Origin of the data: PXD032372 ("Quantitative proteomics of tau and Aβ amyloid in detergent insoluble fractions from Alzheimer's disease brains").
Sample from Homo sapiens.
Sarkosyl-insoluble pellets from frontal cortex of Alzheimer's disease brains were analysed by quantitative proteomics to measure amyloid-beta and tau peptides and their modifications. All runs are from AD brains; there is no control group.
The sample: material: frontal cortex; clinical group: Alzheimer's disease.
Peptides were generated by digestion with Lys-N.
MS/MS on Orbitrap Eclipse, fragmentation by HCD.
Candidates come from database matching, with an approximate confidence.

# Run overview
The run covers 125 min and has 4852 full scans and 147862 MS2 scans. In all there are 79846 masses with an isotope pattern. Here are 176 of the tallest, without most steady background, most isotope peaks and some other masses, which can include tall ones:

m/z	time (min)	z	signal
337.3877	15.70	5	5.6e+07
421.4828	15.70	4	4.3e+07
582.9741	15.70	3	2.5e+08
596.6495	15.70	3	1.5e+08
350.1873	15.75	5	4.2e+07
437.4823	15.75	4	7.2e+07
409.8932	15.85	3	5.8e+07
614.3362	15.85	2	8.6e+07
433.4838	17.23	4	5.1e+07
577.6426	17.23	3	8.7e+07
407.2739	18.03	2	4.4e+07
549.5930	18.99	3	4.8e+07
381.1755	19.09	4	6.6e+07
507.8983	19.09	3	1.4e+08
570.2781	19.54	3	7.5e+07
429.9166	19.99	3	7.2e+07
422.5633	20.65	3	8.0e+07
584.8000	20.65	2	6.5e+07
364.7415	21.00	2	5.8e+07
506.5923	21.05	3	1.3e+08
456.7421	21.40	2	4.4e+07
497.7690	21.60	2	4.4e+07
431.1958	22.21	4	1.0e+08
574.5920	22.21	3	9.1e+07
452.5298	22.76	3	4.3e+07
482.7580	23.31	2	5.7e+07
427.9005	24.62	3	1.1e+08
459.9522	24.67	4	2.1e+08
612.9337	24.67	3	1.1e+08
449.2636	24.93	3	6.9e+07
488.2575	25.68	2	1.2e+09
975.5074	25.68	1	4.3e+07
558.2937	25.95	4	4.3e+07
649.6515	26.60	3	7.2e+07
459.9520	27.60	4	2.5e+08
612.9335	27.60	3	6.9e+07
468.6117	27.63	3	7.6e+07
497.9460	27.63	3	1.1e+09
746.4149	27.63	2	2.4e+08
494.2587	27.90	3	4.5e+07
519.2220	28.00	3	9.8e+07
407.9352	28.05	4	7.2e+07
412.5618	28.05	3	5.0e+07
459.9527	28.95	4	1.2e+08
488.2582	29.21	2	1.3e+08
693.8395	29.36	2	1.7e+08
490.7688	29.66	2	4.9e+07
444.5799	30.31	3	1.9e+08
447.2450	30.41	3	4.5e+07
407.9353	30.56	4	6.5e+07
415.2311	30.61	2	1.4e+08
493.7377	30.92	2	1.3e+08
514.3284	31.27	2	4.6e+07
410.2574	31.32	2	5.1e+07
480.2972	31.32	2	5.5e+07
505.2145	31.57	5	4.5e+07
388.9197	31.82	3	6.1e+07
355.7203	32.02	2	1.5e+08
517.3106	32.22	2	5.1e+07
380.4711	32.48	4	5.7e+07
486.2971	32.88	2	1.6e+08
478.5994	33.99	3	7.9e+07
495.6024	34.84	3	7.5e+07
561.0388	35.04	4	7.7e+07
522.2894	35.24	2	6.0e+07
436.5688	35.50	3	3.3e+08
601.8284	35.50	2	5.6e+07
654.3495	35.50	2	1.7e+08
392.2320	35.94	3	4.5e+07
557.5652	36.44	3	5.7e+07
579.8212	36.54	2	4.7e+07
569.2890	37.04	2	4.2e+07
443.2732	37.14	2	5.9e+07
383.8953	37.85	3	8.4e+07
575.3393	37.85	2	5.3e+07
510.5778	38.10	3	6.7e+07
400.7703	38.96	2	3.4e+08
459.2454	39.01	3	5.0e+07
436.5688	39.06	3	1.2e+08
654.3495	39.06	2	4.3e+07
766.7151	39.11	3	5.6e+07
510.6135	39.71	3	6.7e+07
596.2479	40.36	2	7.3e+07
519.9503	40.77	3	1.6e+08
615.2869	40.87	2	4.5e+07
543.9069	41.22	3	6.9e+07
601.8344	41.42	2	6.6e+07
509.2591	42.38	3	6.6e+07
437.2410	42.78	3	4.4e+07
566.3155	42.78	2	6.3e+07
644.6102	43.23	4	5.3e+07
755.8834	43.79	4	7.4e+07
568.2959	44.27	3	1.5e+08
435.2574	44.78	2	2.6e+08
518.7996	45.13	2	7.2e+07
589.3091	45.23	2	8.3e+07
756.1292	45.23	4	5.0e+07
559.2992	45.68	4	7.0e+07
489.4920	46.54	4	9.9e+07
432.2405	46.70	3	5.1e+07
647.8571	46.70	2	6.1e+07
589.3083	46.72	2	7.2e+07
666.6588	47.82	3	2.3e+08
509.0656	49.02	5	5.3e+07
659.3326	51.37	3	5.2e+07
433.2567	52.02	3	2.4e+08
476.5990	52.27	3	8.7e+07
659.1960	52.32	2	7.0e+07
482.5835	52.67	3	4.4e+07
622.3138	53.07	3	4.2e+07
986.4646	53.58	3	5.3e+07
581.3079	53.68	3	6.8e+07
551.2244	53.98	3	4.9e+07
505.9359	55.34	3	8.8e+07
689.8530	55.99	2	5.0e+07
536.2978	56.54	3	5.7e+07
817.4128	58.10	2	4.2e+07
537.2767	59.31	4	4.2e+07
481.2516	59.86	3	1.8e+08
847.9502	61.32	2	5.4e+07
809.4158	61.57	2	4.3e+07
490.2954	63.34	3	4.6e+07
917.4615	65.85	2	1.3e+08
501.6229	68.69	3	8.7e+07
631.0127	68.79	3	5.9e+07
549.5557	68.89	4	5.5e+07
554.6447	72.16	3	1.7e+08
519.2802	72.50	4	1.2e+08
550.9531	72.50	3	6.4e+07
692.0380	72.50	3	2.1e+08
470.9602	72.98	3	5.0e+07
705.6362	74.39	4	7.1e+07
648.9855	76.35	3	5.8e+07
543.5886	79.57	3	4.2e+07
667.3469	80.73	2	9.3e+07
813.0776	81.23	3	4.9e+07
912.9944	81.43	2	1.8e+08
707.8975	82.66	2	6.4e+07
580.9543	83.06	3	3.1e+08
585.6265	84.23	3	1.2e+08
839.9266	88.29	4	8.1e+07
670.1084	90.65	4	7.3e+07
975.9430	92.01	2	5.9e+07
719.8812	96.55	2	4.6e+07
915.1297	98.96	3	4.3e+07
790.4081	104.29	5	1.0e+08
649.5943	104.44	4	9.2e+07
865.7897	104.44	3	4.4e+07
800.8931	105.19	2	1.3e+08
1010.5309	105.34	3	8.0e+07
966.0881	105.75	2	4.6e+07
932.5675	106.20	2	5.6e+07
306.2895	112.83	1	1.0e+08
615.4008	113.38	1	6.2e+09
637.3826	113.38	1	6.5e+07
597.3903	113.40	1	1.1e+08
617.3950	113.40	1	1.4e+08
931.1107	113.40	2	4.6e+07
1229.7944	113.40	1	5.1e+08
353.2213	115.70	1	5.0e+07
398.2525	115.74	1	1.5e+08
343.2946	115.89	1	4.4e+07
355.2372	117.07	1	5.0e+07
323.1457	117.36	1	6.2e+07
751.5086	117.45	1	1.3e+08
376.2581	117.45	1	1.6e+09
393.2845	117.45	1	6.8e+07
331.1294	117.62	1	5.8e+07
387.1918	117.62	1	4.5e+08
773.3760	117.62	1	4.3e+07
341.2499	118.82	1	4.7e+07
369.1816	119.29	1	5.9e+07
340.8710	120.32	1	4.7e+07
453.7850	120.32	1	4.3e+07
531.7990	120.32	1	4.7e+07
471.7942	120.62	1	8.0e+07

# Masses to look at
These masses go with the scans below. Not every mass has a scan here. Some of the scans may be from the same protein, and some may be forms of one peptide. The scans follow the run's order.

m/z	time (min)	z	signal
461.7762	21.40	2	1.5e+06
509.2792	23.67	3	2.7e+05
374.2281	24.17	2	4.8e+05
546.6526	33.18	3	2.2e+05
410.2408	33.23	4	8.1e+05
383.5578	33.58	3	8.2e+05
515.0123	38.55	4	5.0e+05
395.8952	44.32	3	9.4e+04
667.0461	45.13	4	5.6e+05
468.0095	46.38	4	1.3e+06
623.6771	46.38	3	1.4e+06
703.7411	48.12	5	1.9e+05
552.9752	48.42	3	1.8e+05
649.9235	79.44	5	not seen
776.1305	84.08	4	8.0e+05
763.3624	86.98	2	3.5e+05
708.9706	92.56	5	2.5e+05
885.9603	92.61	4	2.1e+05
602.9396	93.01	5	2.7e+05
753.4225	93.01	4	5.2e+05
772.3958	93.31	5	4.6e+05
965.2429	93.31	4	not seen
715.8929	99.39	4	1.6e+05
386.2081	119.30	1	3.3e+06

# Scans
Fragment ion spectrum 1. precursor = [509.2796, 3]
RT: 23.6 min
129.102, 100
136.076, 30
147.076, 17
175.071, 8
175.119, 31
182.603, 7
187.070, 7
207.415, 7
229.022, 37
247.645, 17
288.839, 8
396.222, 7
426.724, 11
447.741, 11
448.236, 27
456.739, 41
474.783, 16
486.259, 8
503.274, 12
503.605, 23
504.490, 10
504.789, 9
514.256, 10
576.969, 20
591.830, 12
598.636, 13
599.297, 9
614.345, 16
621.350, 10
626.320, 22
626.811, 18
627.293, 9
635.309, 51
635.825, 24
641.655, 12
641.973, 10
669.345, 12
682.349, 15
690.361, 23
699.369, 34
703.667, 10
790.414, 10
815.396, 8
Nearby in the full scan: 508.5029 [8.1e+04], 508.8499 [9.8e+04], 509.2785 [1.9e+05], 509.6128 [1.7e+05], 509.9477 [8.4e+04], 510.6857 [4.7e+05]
Rank 1: KKLEDFRDYRR
Reliability: near certain, 99%
Source protein: Alpha-actinin-2 (ACTN2, P35609)
Peak assignments: 129.102 = b2^2+, 635.309 = y9^2+, 456.739 = y6^2+, 699.369 = y10^2+, 175.119 = y1, 136.076 = imm. Y, 448.236 = y6-NH3^2+, 690.361 = y10-H2O^2+, 503.605 = precursor-NH3^3+, 626.320 = y9-H2O^2+, 626.811 = y9-NH3^2+, 247.645 = y3^2+, 614.345 = b5, 503.274 = precursor-H2O^3+, 447.741 = y6-H2O^2+, 514.256 = y7^2+, 486.259 = KLED internal

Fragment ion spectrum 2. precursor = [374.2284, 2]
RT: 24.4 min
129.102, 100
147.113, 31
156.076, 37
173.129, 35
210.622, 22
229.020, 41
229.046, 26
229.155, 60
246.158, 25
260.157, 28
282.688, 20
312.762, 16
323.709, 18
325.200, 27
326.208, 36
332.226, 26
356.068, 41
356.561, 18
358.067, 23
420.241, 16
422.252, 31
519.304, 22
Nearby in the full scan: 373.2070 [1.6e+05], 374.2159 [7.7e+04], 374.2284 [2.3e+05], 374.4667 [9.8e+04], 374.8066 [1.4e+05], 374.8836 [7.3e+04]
Rank 1: KHGVPPL
Reliability: long shot, 25%
Competing matches: RPAPPPI, long shot, 15%
Source protein: Golgi-associated plant pathogenesis-related protein 1 (GLIPR2, Q9H4G4), if the peptide is right
Peak assignments under the best match: 229.155 = y2, 326.208 = y3, 422.252 = b4, 260.157 = b5^2+, 519.304 = b5

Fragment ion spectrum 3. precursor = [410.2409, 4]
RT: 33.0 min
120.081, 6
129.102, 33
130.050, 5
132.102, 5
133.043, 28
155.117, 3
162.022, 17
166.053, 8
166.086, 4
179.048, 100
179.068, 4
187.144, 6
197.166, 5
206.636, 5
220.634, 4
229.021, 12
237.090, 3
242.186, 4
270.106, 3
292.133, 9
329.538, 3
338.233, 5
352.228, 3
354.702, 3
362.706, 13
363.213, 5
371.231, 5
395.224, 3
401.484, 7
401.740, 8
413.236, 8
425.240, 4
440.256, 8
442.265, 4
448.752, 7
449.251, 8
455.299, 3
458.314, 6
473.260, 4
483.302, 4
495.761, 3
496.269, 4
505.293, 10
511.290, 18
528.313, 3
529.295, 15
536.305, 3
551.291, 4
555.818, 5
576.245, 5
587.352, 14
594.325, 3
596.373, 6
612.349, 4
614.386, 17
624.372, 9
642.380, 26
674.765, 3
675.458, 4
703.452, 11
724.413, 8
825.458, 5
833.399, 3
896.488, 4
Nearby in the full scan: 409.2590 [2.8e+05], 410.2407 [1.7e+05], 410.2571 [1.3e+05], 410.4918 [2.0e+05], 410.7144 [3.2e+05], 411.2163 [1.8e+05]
Rank 1: KRTAATLATHELRAV
Reliability: near certain, 99%
Source protein: Leucine-rich repeat-containing protein 47 (LRRC47, Q8N1G4)
Peak assignments: 587.352 = y5, 362.706 = y6^2+, 505.293 = y9^2+, 413.236 = y7^2+, 724.413 = y6, 440.256 = b4-NH3, 449.251 = y8^2+ isotope, 448.752 = y8^2+, 458.314 = y4, 825.458 = y7, 555.818 = y10^2+, 220.634 = b4-NH3^2+, 612.349 = b6-NH3, 896.488 = y8

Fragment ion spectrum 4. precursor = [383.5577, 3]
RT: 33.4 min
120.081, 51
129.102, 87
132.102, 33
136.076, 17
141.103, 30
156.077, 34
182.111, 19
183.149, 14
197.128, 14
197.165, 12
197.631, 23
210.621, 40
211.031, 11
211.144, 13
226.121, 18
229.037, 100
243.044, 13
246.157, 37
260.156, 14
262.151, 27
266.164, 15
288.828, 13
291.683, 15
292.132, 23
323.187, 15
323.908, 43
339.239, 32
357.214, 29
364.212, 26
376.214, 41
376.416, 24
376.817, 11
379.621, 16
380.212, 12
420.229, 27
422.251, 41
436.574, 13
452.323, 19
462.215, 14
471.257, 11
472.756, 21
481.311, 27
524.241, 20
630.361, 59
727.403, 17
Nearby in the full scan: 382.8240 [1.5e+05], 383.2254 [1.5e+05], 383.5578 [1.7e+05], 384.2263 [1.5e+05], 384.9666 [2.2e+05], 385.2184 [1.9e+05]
Rank 1: KHGVPPLKLC(+57.02)
Reliability: near certain, 99%
Source protein: Golgi-associated plant pathogenesis-related protein 1 (GLIPR2, Q9H4G4)
Peak assignments: 630.361 = y5, 422.251 = b4, 210.621 = y3^2+, 339.239 = PLK internal, 420.229 = y3, 364.212 = y6^2+, 292.132 = y2, 452.323 = PLKL internal, 727.403 = y6, 266.164 = b2, 323.187 = b3, 260.156 = b5^2+

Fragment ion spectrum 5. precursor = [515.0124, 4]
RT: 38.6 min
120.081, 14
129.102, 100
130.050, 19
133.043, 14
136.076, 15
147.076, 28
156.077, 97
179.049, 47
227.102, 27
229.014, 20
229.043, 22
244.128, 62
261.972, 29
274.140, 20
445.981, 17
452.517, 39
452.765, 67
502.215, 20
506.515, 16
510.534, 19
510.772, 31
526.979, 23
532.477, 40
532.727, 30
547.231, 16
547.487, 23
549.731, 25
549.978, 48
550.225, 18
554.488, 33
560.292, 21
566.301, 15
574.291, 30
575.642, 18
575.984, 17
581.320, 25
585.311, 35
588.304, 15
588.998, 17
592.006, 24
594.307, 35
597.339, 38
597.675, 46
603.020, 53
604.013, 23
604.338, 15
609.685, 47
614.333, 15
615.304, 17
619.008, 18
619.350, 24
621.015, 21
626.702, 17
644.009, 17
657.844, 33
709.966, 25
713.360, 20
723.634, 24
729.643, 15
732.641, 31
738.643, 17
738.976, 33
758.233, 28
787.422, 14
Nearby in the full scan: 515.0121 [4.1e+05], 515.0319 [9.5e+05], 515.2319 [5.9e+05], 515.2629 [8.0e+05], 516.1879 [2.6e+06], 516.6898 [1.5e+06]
Rank 1: KEEDLQSTKEERFPAIH
Reliability: very likely, 90%
Source protein: Endoplasmic reticulum lectin 1 (ERLEC1, Q96DZ1)
Peak assignments: 156.077 = y1, 657.844 = y11^2+, 713.360 = y12-NH3^2+, 502.215 = b4, 615.304 = b5, 614.333 = y10^2+, 120.081 = imm. F

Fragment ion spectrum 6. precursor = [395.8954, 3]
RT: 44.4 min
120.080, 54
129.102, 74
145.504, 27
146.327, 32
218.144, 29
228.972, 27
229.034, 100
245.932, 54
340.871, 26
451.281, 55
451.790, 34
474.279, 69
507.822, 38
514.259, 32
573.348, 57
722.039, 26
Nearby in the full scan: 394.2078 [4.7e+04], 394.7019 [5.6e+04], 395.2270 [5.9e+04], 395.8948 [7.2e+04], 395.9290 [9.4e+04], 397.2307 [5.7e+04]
Rank 1: KQQEVVLWR
Reliability: very likely, 90%
Source protein: Vacuolar protein sorting-associated protein 26B (VPS26B, Q4G0F5)
Peak assignments: 474.279 = y3, 573.348 = y4, 120.080 = b2-H2O^2+, 514.259 = b4

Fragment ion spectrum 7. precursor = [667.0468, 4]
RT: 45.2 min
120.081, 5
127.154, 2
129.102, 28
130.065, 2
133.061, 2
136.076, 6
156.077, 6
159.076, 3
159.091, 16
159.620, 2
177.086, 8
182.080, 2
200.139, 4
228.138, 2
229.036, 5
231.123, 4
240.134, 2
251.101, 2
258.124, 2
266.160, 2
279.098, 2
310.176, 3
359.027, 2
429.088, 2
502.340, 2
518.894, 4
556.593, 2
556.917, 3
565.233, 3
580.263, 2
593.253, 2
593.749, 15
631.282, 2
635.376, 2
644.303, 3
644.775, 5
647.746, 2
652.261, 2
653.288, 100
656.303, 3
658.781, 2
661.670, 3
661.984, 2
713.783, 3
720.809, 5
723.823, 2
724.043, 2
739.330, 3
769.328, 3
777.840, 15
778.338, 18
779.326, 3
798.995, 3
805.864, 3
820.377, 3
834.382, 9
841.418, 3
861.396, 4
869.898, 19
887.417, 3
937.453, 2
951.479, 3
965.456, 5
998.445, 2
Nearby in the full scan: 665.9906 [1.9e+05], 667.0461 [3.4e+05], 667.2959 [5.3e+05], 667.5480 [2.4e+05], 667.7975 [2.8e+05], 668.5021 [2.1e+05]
Rank 1: KHSPESSRGQC(+57.02)GENLAWASYDQTG
Reliability: very likely, 90%
Source protein: Golgi-associated plant pathogenesis-related protein 1 (GLIPR2, Q9H4G4)
Peak assignments: 869.898 = b16^2+, 778.338 = b14^2+ isotope, 159.091 = imm. W, 777.840 = b14^2+, 834.382 = b15^2+, 177.086 = y2, 136.076 = imm. Y, 720.809 = b13^2+, 861.396 = b16-NH3^2+, 518.894 = b14^3+, 159.076 = y2-H2O, 769.328 = b14-NH3^2+, 565.233 = y5-H2O, 656.303 = b12^2+, 998.445 = b18^2+, 266.160 = b2, 556.593 = b15^3+, 652.261 = y6-H2O, 580.263 = b16^3+

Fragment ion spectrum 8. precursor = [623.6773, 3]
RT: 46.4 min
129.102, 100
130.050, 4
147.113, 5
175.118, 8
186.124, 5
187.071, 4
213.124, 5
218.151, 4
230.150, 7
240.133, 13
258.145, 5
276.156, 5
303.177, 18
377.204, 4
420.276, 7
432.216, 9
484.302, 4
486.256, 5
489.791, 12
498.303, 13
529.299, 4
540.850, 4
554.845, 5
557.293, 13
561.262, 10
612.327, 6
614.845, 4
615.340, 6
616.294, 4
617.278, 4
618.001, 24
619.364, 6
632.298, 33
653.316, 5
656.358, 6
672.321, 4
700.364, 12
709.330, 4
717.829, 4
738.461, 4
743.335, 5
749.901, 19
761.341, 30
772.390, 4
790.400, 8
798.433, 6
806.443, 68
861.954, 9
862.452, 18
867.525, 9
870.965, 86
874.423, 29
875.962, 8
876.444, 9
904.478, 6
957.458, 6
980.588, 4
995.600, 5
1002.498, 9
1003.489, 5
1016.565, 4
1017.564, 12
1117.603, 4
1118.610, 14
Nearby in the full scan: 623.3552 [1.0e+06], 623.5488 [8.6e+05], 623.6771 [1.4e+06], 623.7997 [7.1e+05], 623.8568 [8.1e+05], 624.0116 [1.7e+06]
Rank 1: KELVRQLQLEAEEQR
Reliability: near certain, 99%
Source protein: Leucine-rich repeat-containing protein 47 (LRRC47, Q8N1G4)
Peak assignments: 870.965 = y14^2+, 806.443 = y13^2+, 632.298 = y5, 761.341 = y6, 874.423 = y7, 618.001 = precursor-NH3^3+, 749.901 = y12^2+, 303.177 = y2, 862.452 = y14-NH3^2+, 240.133 = b2-H2O, 498.303 = b8^2+, 489.791 = b8-NH3^2+, 700.364 = y11^2+, 561.262 = y4, 861.954 = y14-H2O^2+, 432.216 = y3, 175.118 = y1, 230.150 = a2, 619.364 = b10^2+, 743.335 = y6-H2O, 554.845 = b9^2+, 258.145 = b2, 995.600 = b8

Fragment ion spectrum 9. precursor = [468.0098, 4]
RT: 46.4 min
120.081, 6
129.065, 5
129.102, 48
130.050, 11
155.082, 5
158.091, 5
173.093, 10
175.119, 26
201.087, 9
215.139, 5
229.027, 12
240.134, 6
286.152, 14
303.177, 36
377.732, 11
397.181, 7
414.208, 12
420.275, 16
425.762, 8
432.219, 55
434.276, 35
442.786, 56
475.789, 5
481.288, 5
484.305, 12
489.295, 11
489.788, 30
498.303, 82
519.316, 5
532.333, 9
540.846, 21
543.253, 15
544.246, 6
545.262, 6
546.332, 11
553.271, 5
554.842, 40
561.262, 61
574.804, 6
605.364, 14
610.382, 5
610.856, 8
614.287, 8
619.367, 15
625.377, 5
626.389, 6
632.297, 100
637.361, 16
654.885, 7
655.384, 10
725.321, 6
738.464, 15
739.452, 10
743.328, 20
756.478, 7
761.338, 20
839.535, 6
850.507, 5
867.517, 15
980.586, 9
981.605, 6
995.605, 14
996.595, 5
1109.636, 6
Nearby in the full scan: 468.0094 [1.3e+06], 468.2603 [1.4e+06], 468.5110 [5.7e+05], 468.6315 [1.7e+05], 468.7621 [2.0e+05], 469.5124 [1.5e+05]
The same neutral mass as scan 8, at another charge and at about the same time. Shared peaks include that scan's b9^2+, b10^2+, y1, y2, y3, y4, y5 and y6.
Rank 1: KELVRQLQLEAEEQR
Reliability: near certain, 99%
Source protein: Leucine-rich repeat-containing protein 47 (LRRC47, Q8N1G4)
Peak assignments: 632.297 = y5, 498.303 = b8^2+, 561.262 = y4, 432.219 = y3, 554.842 = b9^2+, 303.177 = y2, 434.276 = b7^2+, 489.788 = b8-NH3^2+, 175.119 = y1, 761.338 = y6, 743.328 = y6-H2O, 543.253 = y4-H2O, 619.367 = b10^2+, 286.152 = y2-NH3, 995.605 = b8, 414.208 = y3-H2O, 546.332 = b9-NH3^2+, 377.732 = b6^2+, 489.295 = b8-H2O^2+, 655.384 = b11^2+ isotope, 173.093 = EA-CO internal, 201.087 = EA internal, 610.856 = b10-NH3^2+, 425.762 = b7-NH3^2+, 614.287 = y5-H2O, 654.885 = b11^2+, 626.389 = b5, 240.134 = b2-H2O, 850.507 = b7-NH3, 158.091 = y1-NH3

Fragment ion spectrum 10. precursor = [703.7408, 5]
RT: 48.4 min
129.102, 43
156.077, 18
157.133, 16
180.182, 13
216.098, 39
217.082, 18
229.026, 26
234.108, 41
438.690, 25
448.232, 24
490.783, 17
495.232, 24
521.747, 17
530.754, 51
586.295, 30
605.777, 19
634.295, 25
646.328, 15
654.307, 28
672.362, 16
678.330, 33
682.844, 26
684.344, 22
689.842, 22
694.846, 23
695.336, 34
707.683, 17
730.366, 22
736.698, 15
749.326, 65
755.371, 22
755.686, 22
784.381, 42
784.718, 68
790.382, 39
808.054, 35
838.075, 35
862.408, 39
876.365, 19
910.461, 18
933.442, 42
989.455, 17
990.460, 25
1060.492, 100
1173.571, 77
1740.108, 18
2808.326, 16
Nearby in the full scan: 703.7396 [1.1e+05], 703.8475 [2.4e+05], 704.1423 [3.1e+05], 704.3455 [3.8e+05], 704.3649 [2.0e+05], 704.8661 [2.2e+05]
Rank 1: KRTEPVALEHERC(+57.02)AAAGSSSSGSAAAALDADC(+57.02)RL
Reliability: toss-up, 60%
Source protein: Lysophosphatidylserine lipase ABHD12 (ABHD12, Q8N2K0), if the peptide is right
Peak assignments: 749.326 = y6, 933.442 = y8, 790.382 = b23^3+, 862.408 = y7, 634.295 = y5, 448.232 = y3, 684.344 = b19^3+, 910.461 = b16^2+

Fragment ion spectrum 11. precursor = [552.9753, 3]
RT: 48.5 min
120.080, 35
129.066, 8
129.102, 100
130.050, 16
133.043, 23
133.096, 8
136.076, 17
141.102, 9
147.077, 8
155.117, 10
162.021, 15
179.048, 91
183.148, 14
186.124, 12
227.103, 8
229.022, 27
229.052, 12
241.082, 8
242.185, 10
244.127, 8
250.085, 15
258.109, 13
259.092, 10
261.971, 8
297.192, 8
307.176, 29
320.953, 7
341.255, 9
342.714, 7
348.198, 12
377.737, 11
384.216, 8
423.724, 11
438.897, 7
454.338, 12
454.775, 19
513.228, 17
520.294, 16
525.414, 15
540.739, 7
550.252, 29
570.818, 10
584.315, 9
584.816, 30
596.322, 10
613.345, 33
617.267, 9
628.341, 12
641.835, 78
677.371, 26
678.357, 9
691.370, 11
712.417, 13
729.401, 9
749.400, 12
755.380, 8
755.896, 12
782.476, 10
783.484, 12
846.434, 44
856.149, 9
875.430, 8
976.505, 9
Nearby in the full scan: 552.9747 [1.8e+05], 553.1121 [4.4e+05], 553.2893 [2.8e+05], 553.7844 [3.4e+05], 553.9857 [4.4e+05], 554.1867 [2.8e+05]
Rank 1: KTFVHVVPAKPEGTF
Reliability: very likely, 90%
Source protein: Large ribosomal subunit protein bL27m (MRPL27, Q9P0M9)
Peak assignments: 846.434 = y8, 120.080 = imm. F, 613.345 = b5, 307.176 = b5^2+, 550.252 = y5, 454.775 = b8^2+, 712.417 = b6, 755.896 = y14-H2O^2+, 348.198 = b6-NH3^2+, 423.724 = y8^2+, 596.322 = b5-NH3, 678.357 = y6, 297.192 = PAK internal

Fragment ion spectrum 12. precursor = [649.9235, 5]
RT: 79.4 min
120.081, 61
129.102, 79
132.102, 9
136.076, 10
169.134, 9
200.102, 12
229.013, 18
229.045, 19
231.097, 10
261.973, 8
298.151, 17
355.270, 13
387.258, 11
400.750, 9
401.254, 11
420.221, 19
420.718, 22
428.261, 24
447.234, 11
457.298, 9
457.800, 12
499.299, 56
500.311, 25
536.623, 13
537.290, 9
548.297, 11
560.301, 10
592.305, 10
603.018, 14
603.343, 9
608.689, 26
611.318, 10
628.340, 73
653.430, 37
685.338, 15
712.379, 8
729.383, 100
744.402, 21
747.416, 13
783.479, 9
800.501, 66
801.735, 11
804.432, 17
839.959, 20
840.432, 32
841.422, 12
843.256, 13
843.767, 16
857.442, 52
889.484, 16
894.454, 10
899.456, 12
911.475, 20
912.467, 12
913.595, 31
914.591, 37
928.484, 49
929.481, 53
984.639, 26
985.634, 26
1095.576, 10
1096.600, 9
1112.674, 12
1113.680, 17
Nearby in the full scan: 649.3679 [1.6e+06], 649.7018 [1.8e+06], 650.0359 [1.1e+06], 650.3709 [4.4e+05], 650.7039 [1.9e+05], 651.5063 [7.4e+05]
Rank 1: KKPRPTRAEGSDVANAVLDGADC(+57.02)IM(+15.99)LSGETA
Reliability: toss-up, 60%
Source protein: Pyruvate kinase PKM (PKM, P14618), if the peptide is right
Peak assignments: 129.102 = b2^2+, 839.959 = b16^2+, 804.432 = b15^2+, 889.484 = b17^2+, 747.416 = b14^2+, 536.623 = b15^3+, 841.422 = b24^3+, 560.301 = b16^3+

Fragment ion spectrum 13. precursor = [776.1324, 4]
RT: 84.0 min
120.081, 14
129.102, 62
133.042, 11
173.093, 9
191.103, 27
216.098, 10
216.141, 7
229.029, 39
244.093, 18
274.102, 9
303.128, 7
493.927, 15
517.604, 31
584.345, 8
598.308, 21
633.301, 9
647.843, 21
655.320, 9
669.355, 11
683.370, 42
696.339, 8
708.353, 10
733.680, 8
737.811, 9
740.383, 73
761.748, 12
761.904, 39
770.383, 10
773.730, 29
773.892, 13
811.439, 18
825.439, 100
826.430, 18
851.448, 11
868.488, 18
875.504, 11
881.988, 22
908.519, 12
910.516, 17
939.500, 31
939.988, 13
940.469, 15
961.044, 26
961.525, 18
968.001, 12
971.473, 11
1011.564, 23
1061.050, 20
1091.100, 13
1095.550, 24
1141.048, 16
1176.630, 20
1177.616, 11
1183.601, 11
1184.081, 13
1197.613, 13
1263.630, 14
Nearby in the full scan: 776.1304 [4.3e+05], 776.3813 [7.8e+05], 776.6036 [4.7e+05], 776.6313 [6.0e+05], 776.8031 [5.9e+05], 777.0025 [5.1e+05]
Rank 1: KPRPTRAEGSDVANAVLDGADC(+57.02)IMLSGETA
Reliability: very likely, 90%
Source protein: Pyruvate kinase PKM (PKM, P14618)
Peak assignments: 825.439 = b16^2+, 740.383 = b14^2+, 683.370 = b13^2+, 939.500 = b18^2+, 517.604 = b15^3+, 191.103 = y2, 881.988 = b17^2+, 647.843 = b12^2+, 598.308 = b11^2+, 1061.050 = b21^2+, 244.093 = DGA internal, 1141.048 = b22^2+, 493.927 = b14^3+, 1197.613 = b23^2+, 968.001 = b19^2+, 1177.616 = b11-H2O, 669.355 = b20^3+, 133.042 = imm. C(cam), 173.093 = y2-H2O, 274.102 = EGS internal

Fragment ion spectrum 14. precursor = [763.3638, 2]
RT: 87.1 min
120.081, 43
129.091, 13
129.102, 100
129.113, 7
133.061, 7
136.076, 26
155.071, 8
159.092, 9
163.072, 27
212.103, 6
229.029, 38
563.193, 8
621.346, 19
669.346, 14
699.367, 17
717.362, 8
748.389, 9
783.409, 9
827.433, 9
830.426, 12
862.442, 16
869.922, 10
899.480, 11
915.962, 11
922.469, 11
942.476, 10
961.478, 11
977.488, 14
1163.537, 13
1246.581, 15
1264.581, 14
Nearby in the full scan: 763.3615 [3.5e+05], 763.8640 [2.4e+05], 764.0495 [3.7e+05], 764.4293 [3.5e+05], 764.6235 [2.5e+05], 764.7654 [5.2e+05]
Rank 1: KYFLFYDGETVSG
Reliability: very likely, 90%
Source protein: Vacuolar protein sorting-associated protein 26B (VPS26B, Q4G0F5)
Peak assignments: 120.081 = imm. F, 163.072 = y2, 136.076 = imm. Y, 862.442 = b6, 1246.581 = b10-H2O, 977.488 = b7, 1264.581 = b10, 1163.537 = b9

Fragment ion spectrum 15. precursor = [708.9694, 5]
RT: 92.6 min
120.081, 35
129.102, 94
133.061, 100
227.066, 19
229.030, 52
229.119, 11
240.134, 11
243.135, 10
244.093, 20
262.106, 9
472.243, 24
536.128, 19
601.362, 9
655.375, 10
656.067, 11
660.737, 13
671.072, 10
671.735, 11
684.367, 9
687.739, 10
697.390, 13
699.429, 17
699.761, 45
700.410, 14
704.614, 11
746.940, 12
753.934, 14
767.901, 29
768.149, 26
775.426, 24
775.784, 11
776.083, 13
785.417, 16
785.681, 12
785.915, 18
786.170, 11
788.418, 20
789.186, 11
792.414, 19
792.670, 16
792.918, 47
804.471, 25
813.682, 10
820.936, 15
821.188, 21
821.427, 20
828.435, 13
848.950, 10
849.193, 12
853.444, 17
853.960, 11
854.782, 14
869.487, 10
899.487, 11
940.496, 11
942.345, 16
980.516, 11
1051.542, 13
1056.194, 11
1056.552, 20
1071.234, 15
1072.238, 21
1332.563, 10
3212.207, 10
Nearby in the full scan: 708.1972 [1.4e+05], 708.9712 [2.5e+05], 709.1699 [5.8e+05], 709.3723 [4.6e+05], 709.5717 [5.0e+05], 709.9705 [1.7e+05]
Rank 1: KEVDPQGLRTIGVITKLDLMDEGTDARDVLEN
Reliability: toss-up, 60%
Source protein: Dynamin-2 (DNM2, P50570) (or a close relative), if the peptide is right
Peak assignments: 133.061 = y1, 804.471 = b15^2+, 472.243 = b4, 244.093 = y2-H2O, 753.934 = b14^2+, 697.390 = b13^2+, 240.134 = b2-H2O, 655.375 = b18^3+, 262.106 = y2

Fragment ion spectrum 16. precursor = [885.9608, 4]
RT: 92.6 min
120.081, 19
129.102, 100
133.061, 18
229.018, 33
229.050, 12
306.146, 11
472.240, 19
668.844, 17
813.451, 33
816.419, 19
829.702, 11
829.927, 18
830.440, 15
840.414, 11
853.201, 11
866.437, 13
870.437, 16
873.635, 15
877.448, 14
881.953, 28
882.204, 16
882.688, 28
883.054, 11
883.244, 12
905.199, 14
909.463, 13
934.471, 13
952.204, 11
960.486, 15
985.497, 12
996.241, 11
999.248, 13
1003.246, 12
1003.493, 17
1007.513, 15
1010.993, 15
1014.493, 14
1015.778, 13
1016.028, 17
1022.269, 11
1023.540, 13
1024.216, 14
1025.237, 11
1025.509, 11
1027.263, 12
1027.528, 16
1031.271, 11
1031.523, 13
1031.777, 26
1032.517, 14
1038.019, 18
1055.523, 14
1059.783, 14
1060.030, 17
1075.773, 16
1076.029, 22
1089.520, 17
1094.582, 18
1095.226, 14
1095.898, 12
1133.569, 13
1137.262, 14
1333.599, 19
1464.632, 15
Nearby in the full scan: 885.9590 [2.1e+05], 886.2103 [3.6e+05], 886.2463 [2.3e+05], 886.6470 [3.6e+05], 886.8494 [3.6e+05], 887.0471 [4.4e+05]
Rank 1: KEVDPQGLRTIGVITKLDLMDEGTDARDVLEN
Reliability: very likely, 90%
Source protein: Dynamin-2 (DNM2, P50570) (or a close relative)
Peak assignments: 472.240 = b4, 1333.599 = y12, 816.419 = y7, 133.061 = y1, 1089.520 = y10, 1464.632 = y13, 1095.226 = y30^3+, 1014.493 = y9-H2O, 1023.540 = b9

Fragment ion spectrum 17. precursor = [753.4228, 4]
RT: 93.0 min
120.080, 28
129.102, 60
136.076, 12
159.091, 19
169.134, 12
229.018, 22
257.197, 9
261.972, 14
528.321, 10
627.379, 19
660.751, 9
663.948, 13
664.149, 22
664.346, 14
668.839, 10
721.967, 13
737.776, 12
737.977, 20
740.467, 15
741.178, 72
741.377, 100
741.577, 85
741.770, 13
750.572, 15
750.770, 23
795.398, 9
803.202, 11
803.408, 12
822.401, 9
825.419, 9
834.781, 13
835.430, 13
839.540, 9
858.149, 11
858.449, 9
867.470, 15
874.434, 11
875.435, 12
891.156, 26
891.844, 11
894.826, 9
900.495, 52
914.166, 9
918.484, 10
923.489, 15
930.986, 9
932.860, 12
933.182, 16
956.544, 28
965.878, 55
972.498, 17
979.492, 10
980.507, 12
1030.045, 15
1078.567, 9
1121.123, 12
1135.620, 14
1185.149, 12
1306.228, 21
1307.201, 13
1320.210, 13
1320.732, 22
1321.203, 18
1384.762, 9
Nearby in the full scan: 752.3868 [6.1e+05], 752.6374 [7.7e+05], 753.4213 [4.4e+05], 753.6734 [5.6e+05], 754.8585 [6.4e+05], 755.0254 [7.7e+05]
Rank 1: KKGDVVIVLTGWRPGSGFTNTMRVVPVP
Reliability: very likely, 90%
Source protein: Pyruvate kinase PKM (PKM, P14618)
Peak assignments: 129.102 = b2^2+, 965.878 = b27^3+, 900.495 = b25^3+, 120.080 = imm. F, 159.091 = imm. W, 627.379 = b6, 740.467 = b7, 1030.045 = y19^2+, 867.470 = b24^3+, 932.860 = b26^3+, 979.492 = y18^2+, 528.321 = b5, 839.540 = b8, 257.197 = b2

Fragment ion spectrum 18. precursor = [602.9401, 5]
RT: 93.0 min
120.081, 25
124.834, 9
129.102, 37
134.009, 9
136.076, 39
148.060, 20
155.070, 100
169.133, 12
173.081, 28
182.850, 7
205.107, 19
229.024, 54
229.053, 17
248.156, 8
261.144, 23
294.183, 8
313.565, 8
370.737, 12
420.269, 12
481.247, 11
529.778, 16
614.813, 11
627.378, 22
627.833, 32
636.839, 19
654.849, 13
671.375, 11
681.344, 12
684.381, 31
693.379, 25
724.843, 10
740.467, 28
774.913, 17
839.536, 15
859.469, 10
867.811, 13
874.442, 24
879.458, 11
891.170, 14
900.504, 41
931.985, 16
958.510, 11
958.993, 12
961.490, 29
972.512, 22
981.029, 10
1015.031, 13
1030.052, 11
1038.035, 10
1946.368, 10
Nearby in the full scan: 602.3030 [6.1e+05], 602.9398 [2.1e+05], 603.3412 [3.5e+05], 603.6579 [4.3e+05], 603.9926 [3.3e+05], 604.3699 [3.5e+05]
The same neutral mass as scan 17, in a different charge state and at about the same time. Recurring here: scan 17's b2^2+, b6, b7, b8 and b25^3+.
Rank 1: KKGDVVIVLTGWRPGSGFTNTMRVVPVP
Reliability: toss-up, 60%
Source protein: Pyruvate kinase PKM (PKM, P14618), if the peptide is right
Peak assignments: 900.504 = b25^3+, 129.102 = b2^2+, 740.467 = b7, 120.081 = imm. F, 627.378 = b6, 839.536 = b8, 370.737 = b7^2+, 420.269 = b8^2+, 294.183 = y3-H2O

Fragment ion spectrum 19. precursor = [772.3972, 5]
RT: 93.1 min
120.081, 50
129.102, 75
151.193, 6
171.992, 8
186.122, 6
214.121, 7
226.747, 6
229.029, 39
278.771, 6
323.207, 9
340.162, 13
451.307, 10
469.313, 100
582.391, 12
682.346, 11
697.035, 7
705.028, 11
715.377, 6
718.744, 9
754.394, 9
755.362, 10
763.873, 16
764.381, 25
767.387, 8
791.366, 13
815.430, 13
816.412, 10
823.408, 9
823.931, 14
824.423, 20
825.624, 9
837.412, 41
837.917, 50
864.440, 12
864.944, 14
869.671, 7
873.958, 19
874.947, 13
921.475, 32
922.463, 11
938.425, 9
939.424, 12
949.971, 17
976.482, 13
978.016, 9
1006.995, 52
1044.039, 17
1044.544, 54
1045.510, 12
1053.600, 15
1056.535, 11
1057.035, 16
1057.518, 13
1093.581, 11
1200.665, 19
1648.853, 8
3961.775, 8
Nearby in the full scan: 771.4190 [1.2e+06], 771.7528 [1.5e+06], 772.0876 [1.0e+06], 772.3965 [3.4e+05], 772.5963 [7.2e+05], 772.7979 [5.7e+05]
Rank 1: KASASDGSSFVVARYFPAGNVVNEGFFEENVLPPKK
Reliability: very likely, 90%
Source protein: Golgi-associated plant pathogenesis-related protein 1 (GLIPR2, Q9H4G4)
Peak assignments: 469.313 = y4, 129.102 = y1-H2O, 1044.544 = y19^2+, 1006.995 = b20^2+, 837.917 = b16^2+ isotope, 120.081 = imm. F, 837.412 = b16^2+, 921.475 = b18^2+, 764.381 = b15^2+ isotope, 824.423 = y14^2+, 873.958 = y15^2+, 1200.665 = y10, 949.971 = b19^2+, 763.873 = b15^2+, 1057.035 = b21^2+ isotope, 1053.600 = y9, 864.944 = y15-H2O^2+, 791.366 = b9, 340.162 = PAGN internal, 815.430 = y14-H2O^2+, 582.391 = y5, 682.346 = b14^2+, 1056.535 = b21^2+, 755.362 = b15-NH3^2+, 938.425 = b10, 323.207 = PPK internal, 767.387 = y13^2+, 214.121 = b5-H2O^2+

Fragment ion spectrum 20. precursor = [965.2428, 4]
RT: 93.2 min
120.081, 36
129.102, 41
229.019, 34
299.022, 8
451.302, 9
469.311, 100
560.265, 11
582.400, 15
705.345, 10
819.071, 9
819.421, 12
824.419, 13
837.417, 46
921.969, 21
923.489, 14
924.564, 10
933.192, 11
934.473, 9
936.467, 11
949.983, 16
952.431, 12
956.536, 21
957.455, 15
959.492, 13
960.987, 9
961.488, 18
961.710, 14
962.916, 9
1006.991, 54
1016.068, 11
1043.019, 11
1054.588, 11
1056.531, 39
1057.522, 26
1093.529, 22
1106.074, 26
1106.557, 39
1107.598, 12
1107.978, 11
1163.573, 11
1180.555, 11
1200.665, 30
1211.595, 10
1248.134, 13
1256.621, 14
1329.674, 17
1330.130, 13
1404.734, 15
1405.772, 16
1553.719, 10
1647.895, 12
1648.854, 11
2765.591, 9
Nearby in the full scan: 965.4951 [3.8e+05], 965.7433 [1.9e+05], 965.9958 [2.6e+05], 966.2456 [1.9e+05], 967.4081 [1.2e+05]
The same neutral mass as scan 19, at another charge and at about the same time. Recurring here: that scan's b16^2+, b19^2+, b20^2+, b21^2+, y4, y5, y10 and y14^2+.
Rank 1: KASASDGSSFVVARYFPAGNVVNEGFFEENVLPPKK
Reliability: very likely, 90%
Source protein: Golgi-associated plant pathogenesis-related protein 1 (GLIPR2, Q9H4G4)
Peak assignments: 469.311 = y4, 1006.991 = b20^2+, 837.417 = b16^2+, 129.102 = y1-H2O, 1056.531 = b21^2+, 120.081 = imm. F, 1200.665 = y10, 1106.074 = b22^2+, 1329.674 = b26^2+, 949.983 = b19^2+, 582.400 = y5, 1404.734 = y12, 923.489 = y16^2+, 824.419 = y14^2+, 1248.134 = y22^2+, 560.265 = b6, 924.564 = y8, 960.987 = precursor-NH3^4+, 451.302 = y4-H2O

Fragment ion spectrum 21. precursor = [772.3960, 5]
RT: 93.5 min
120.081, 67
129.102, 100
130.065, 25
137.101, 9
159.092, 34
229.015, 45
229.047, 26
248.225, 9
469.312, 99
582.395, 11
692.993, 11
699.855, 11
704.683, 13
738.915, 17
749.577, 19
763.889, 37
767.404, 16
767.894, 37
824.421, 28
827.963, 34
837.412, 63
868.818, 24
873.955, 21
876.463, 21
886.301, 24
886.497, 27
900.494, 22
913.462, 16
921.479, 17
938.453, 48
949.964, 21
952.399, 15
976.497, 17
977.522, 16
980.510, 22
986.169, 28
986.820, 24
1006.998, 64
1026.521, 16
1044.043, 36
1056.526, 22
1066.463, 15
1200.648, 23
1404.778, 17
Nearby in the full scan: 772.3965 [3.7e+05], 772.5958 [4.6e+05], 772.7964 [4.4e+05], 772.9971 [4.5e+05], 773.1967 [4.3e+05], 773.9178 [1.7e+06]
The same neutral mass as scan 20, at another charge and at about the same time. Recurring here: scan 20's b16^2+, b19^2+, b20^2+, b21^2+, y4, y5, y10 and y14^2+.
Rank 1: KASASDGSSFVVARYFPAGNVVNEGFFEENVLPPKK
Reliability: very likely, 90%
Source protein: Golgi-associated plant pathogenesis-related protein 1 (GLIPR2, Q9H4G4)
Peak assignments: 129.102 = y1-H2O, 469.312 = y4, 120.081 = imm. F, 1006.998 = b20^2+, 837.412 = b16^2+, 763.889 = b15^2+, 824.421 = y14^2+, 1200.648 = y10, 980.510 = y17^2+, 1056.526 = b21^2+, 949.964 = b19^2+, 873.955 = y15^2+, 1404.778 = y12, 921.479 = b18^2+, 767.404 = y13^2+, 704.683 = b21^3+, 582.395 = y5

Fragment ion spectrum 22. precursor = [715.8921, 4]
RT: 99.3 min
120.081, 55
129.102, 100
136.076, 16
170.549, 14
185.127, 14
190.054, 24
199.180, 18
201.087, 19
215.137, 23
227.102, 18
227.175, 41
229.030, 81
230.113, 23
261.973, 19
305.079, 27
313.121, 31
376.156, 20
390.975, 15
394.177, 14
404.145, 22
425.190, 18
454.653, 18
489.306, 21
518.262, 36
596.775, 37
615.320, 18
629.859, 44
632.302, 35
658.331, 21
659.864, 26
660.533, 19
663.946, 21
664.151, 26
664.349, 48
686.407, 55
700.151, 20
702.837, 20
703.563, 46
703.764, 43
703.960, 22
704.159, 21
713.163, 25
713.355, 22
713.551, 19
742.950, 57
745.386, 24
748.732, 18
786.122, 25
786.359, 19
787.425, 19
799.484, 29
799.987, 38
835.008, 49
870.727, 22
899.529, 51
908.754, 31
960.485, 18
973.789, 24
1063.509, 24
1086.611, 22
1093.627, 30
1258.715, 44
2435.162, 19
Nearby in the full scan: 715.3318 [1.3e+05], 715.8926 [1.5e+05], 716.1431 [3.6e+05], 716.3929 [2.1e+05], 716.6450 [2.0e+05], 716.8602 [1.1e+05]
Rank 1: KKTC(+57.02)ESDTLEALLLTASERPKPLLF
Reliability: near certain, 99%
Source protein: UDP-glucose:glycoprotein glucosyltransferase 1 (UGGT1, Q9NYU2)
Peak assignments: 129.102 = b2^2+, 742.950 = y13^2+, 120.081 = imm. F, 686.407 = y12^2+, 899.529 = y16^2+, 835.008 = y15^2+, 664.349 = b18^3+, 1258.715 = y11, 629.859 = y11^2+, 799.987 = y14^2+ isotope, 596.775 = b10^2+, 632.302 = b11^2+, 799.484 = y14^2+, 1063.509 = b9, 745.386 = b13^2+, 1086.611 = y9, 489.306 = y4, 425.190 = b7^2+, 748.732 = b20^3+

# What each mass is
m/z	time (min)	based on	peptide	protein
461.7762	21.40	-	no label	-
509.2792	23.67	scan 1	KKLEDFRDYRR	ACTN2
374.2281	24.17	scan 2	KHGVPPL (only a guess)	GLIPR2, if the peptide is right
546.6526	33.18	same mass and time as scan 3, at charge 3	KRTAATLATHELRAV	LRRC47
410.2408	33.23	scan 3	KRTAATLATHELRAV	LRRC47
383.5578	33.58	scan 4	KHGVPPLKLC(+57.02)	GLIPR2
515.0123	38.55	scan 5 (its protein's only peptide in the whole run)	KEEDLQSTKEERFPAIH	ERLEC1 (rests on one peptide)
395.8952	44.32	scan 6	KQQEVVLWR	VPS26B
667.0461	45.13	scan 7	KHSPESSRGQC(+57.02)GENLAWASYDQTG	GLIPR2
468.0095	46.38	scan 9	KELVRQLQLEAEEQR	LRRC47
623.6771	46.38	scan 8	KELVRQLQLEAEEQR	LRRC47
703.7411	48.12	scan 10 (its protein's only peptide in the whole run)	KRTEPVALEHERC(+57.02)AAAGSSSSGSAAAALDADC(+57.02)RL (uncertain)	ABHD12, if the peptide is right (rests on one peptide)
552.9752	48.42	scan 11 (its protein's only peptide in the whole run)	KTFVHVVPAKPEGTF	MRPL27 (rests on one peptide)
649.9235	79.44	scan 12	KKPRPTRAEGSDVANAVLDGADC(+57.02)IM(+15.99)LSGETA (uncertain)	PKM, if the peptide is right
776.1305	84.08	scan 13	KPRPTRAEGSDVANAVLDGADC(+57.02)IMLSGETA	PKM
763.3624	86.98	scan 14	KYFLFYDGETVSG	VPS26B
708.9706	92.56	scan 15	KEVDPQGLRTIGVITKLDLMDEGTDARDVLEN (uncertain)	DNM2 (or a close relative), if the peptide is right
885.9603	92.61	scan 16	KEVDPQGLRTIGVITKLDLMDEGTDARDVLEN	DNM2 (or a close relative)
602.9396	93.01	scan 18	KKGDVVIVLTGWRPGSGFTNTMRVVPVP (uncertain)	PKM, if the peptide is right
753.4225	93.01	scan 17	KKGDVVIVLTGWRPGSGFTNTMRVVPVP	PKM
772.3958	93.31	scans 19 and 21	KASASDGSSFVVARYFPAGNVVNEGFFEENVLPPKK	GLIPR2
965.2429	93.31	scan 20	KASASDGSSFVVARYFPAGNVVNEGFFEENVLPPKK	GLIPR2
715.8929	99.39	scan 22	KKTC(+57.02)ESDTLEALLLTASERPKPLLF	UGGT1
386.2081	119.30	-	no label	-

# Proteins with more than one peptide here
- Scans 3, 8 and 9: 2 peptides of Leucine-rich repeat-containing protein 47 (LRRC47, Q8N1G4). These scans cover residues 369-383 and 410-424 of its 583 residues.
- Scans 4, 7, 19, 20 and 21: 3 peptides of Golgi-associated plant pathogenesis-related protein 1 (GLIPR2, Q9H4G4). These scans cover residues 23-32, 53-76 and 119-154 of its 154 residues. Scan 2 may belong here too.
- Scans 6 and 14: 2 peptides of Vacuolar protein sorting-associated protein 26B (VPS26B, Q4G0F5). These scans cover residues 36-48 and 286-294 of its 336 residues.
- Scans 13 and 17: 2 peptides of Pyruvate kinase PKM (PKM, P14618). These scans cover residues 337-366 and 504-531 of its 531 residues. Scans 12 and 18 may belong here too.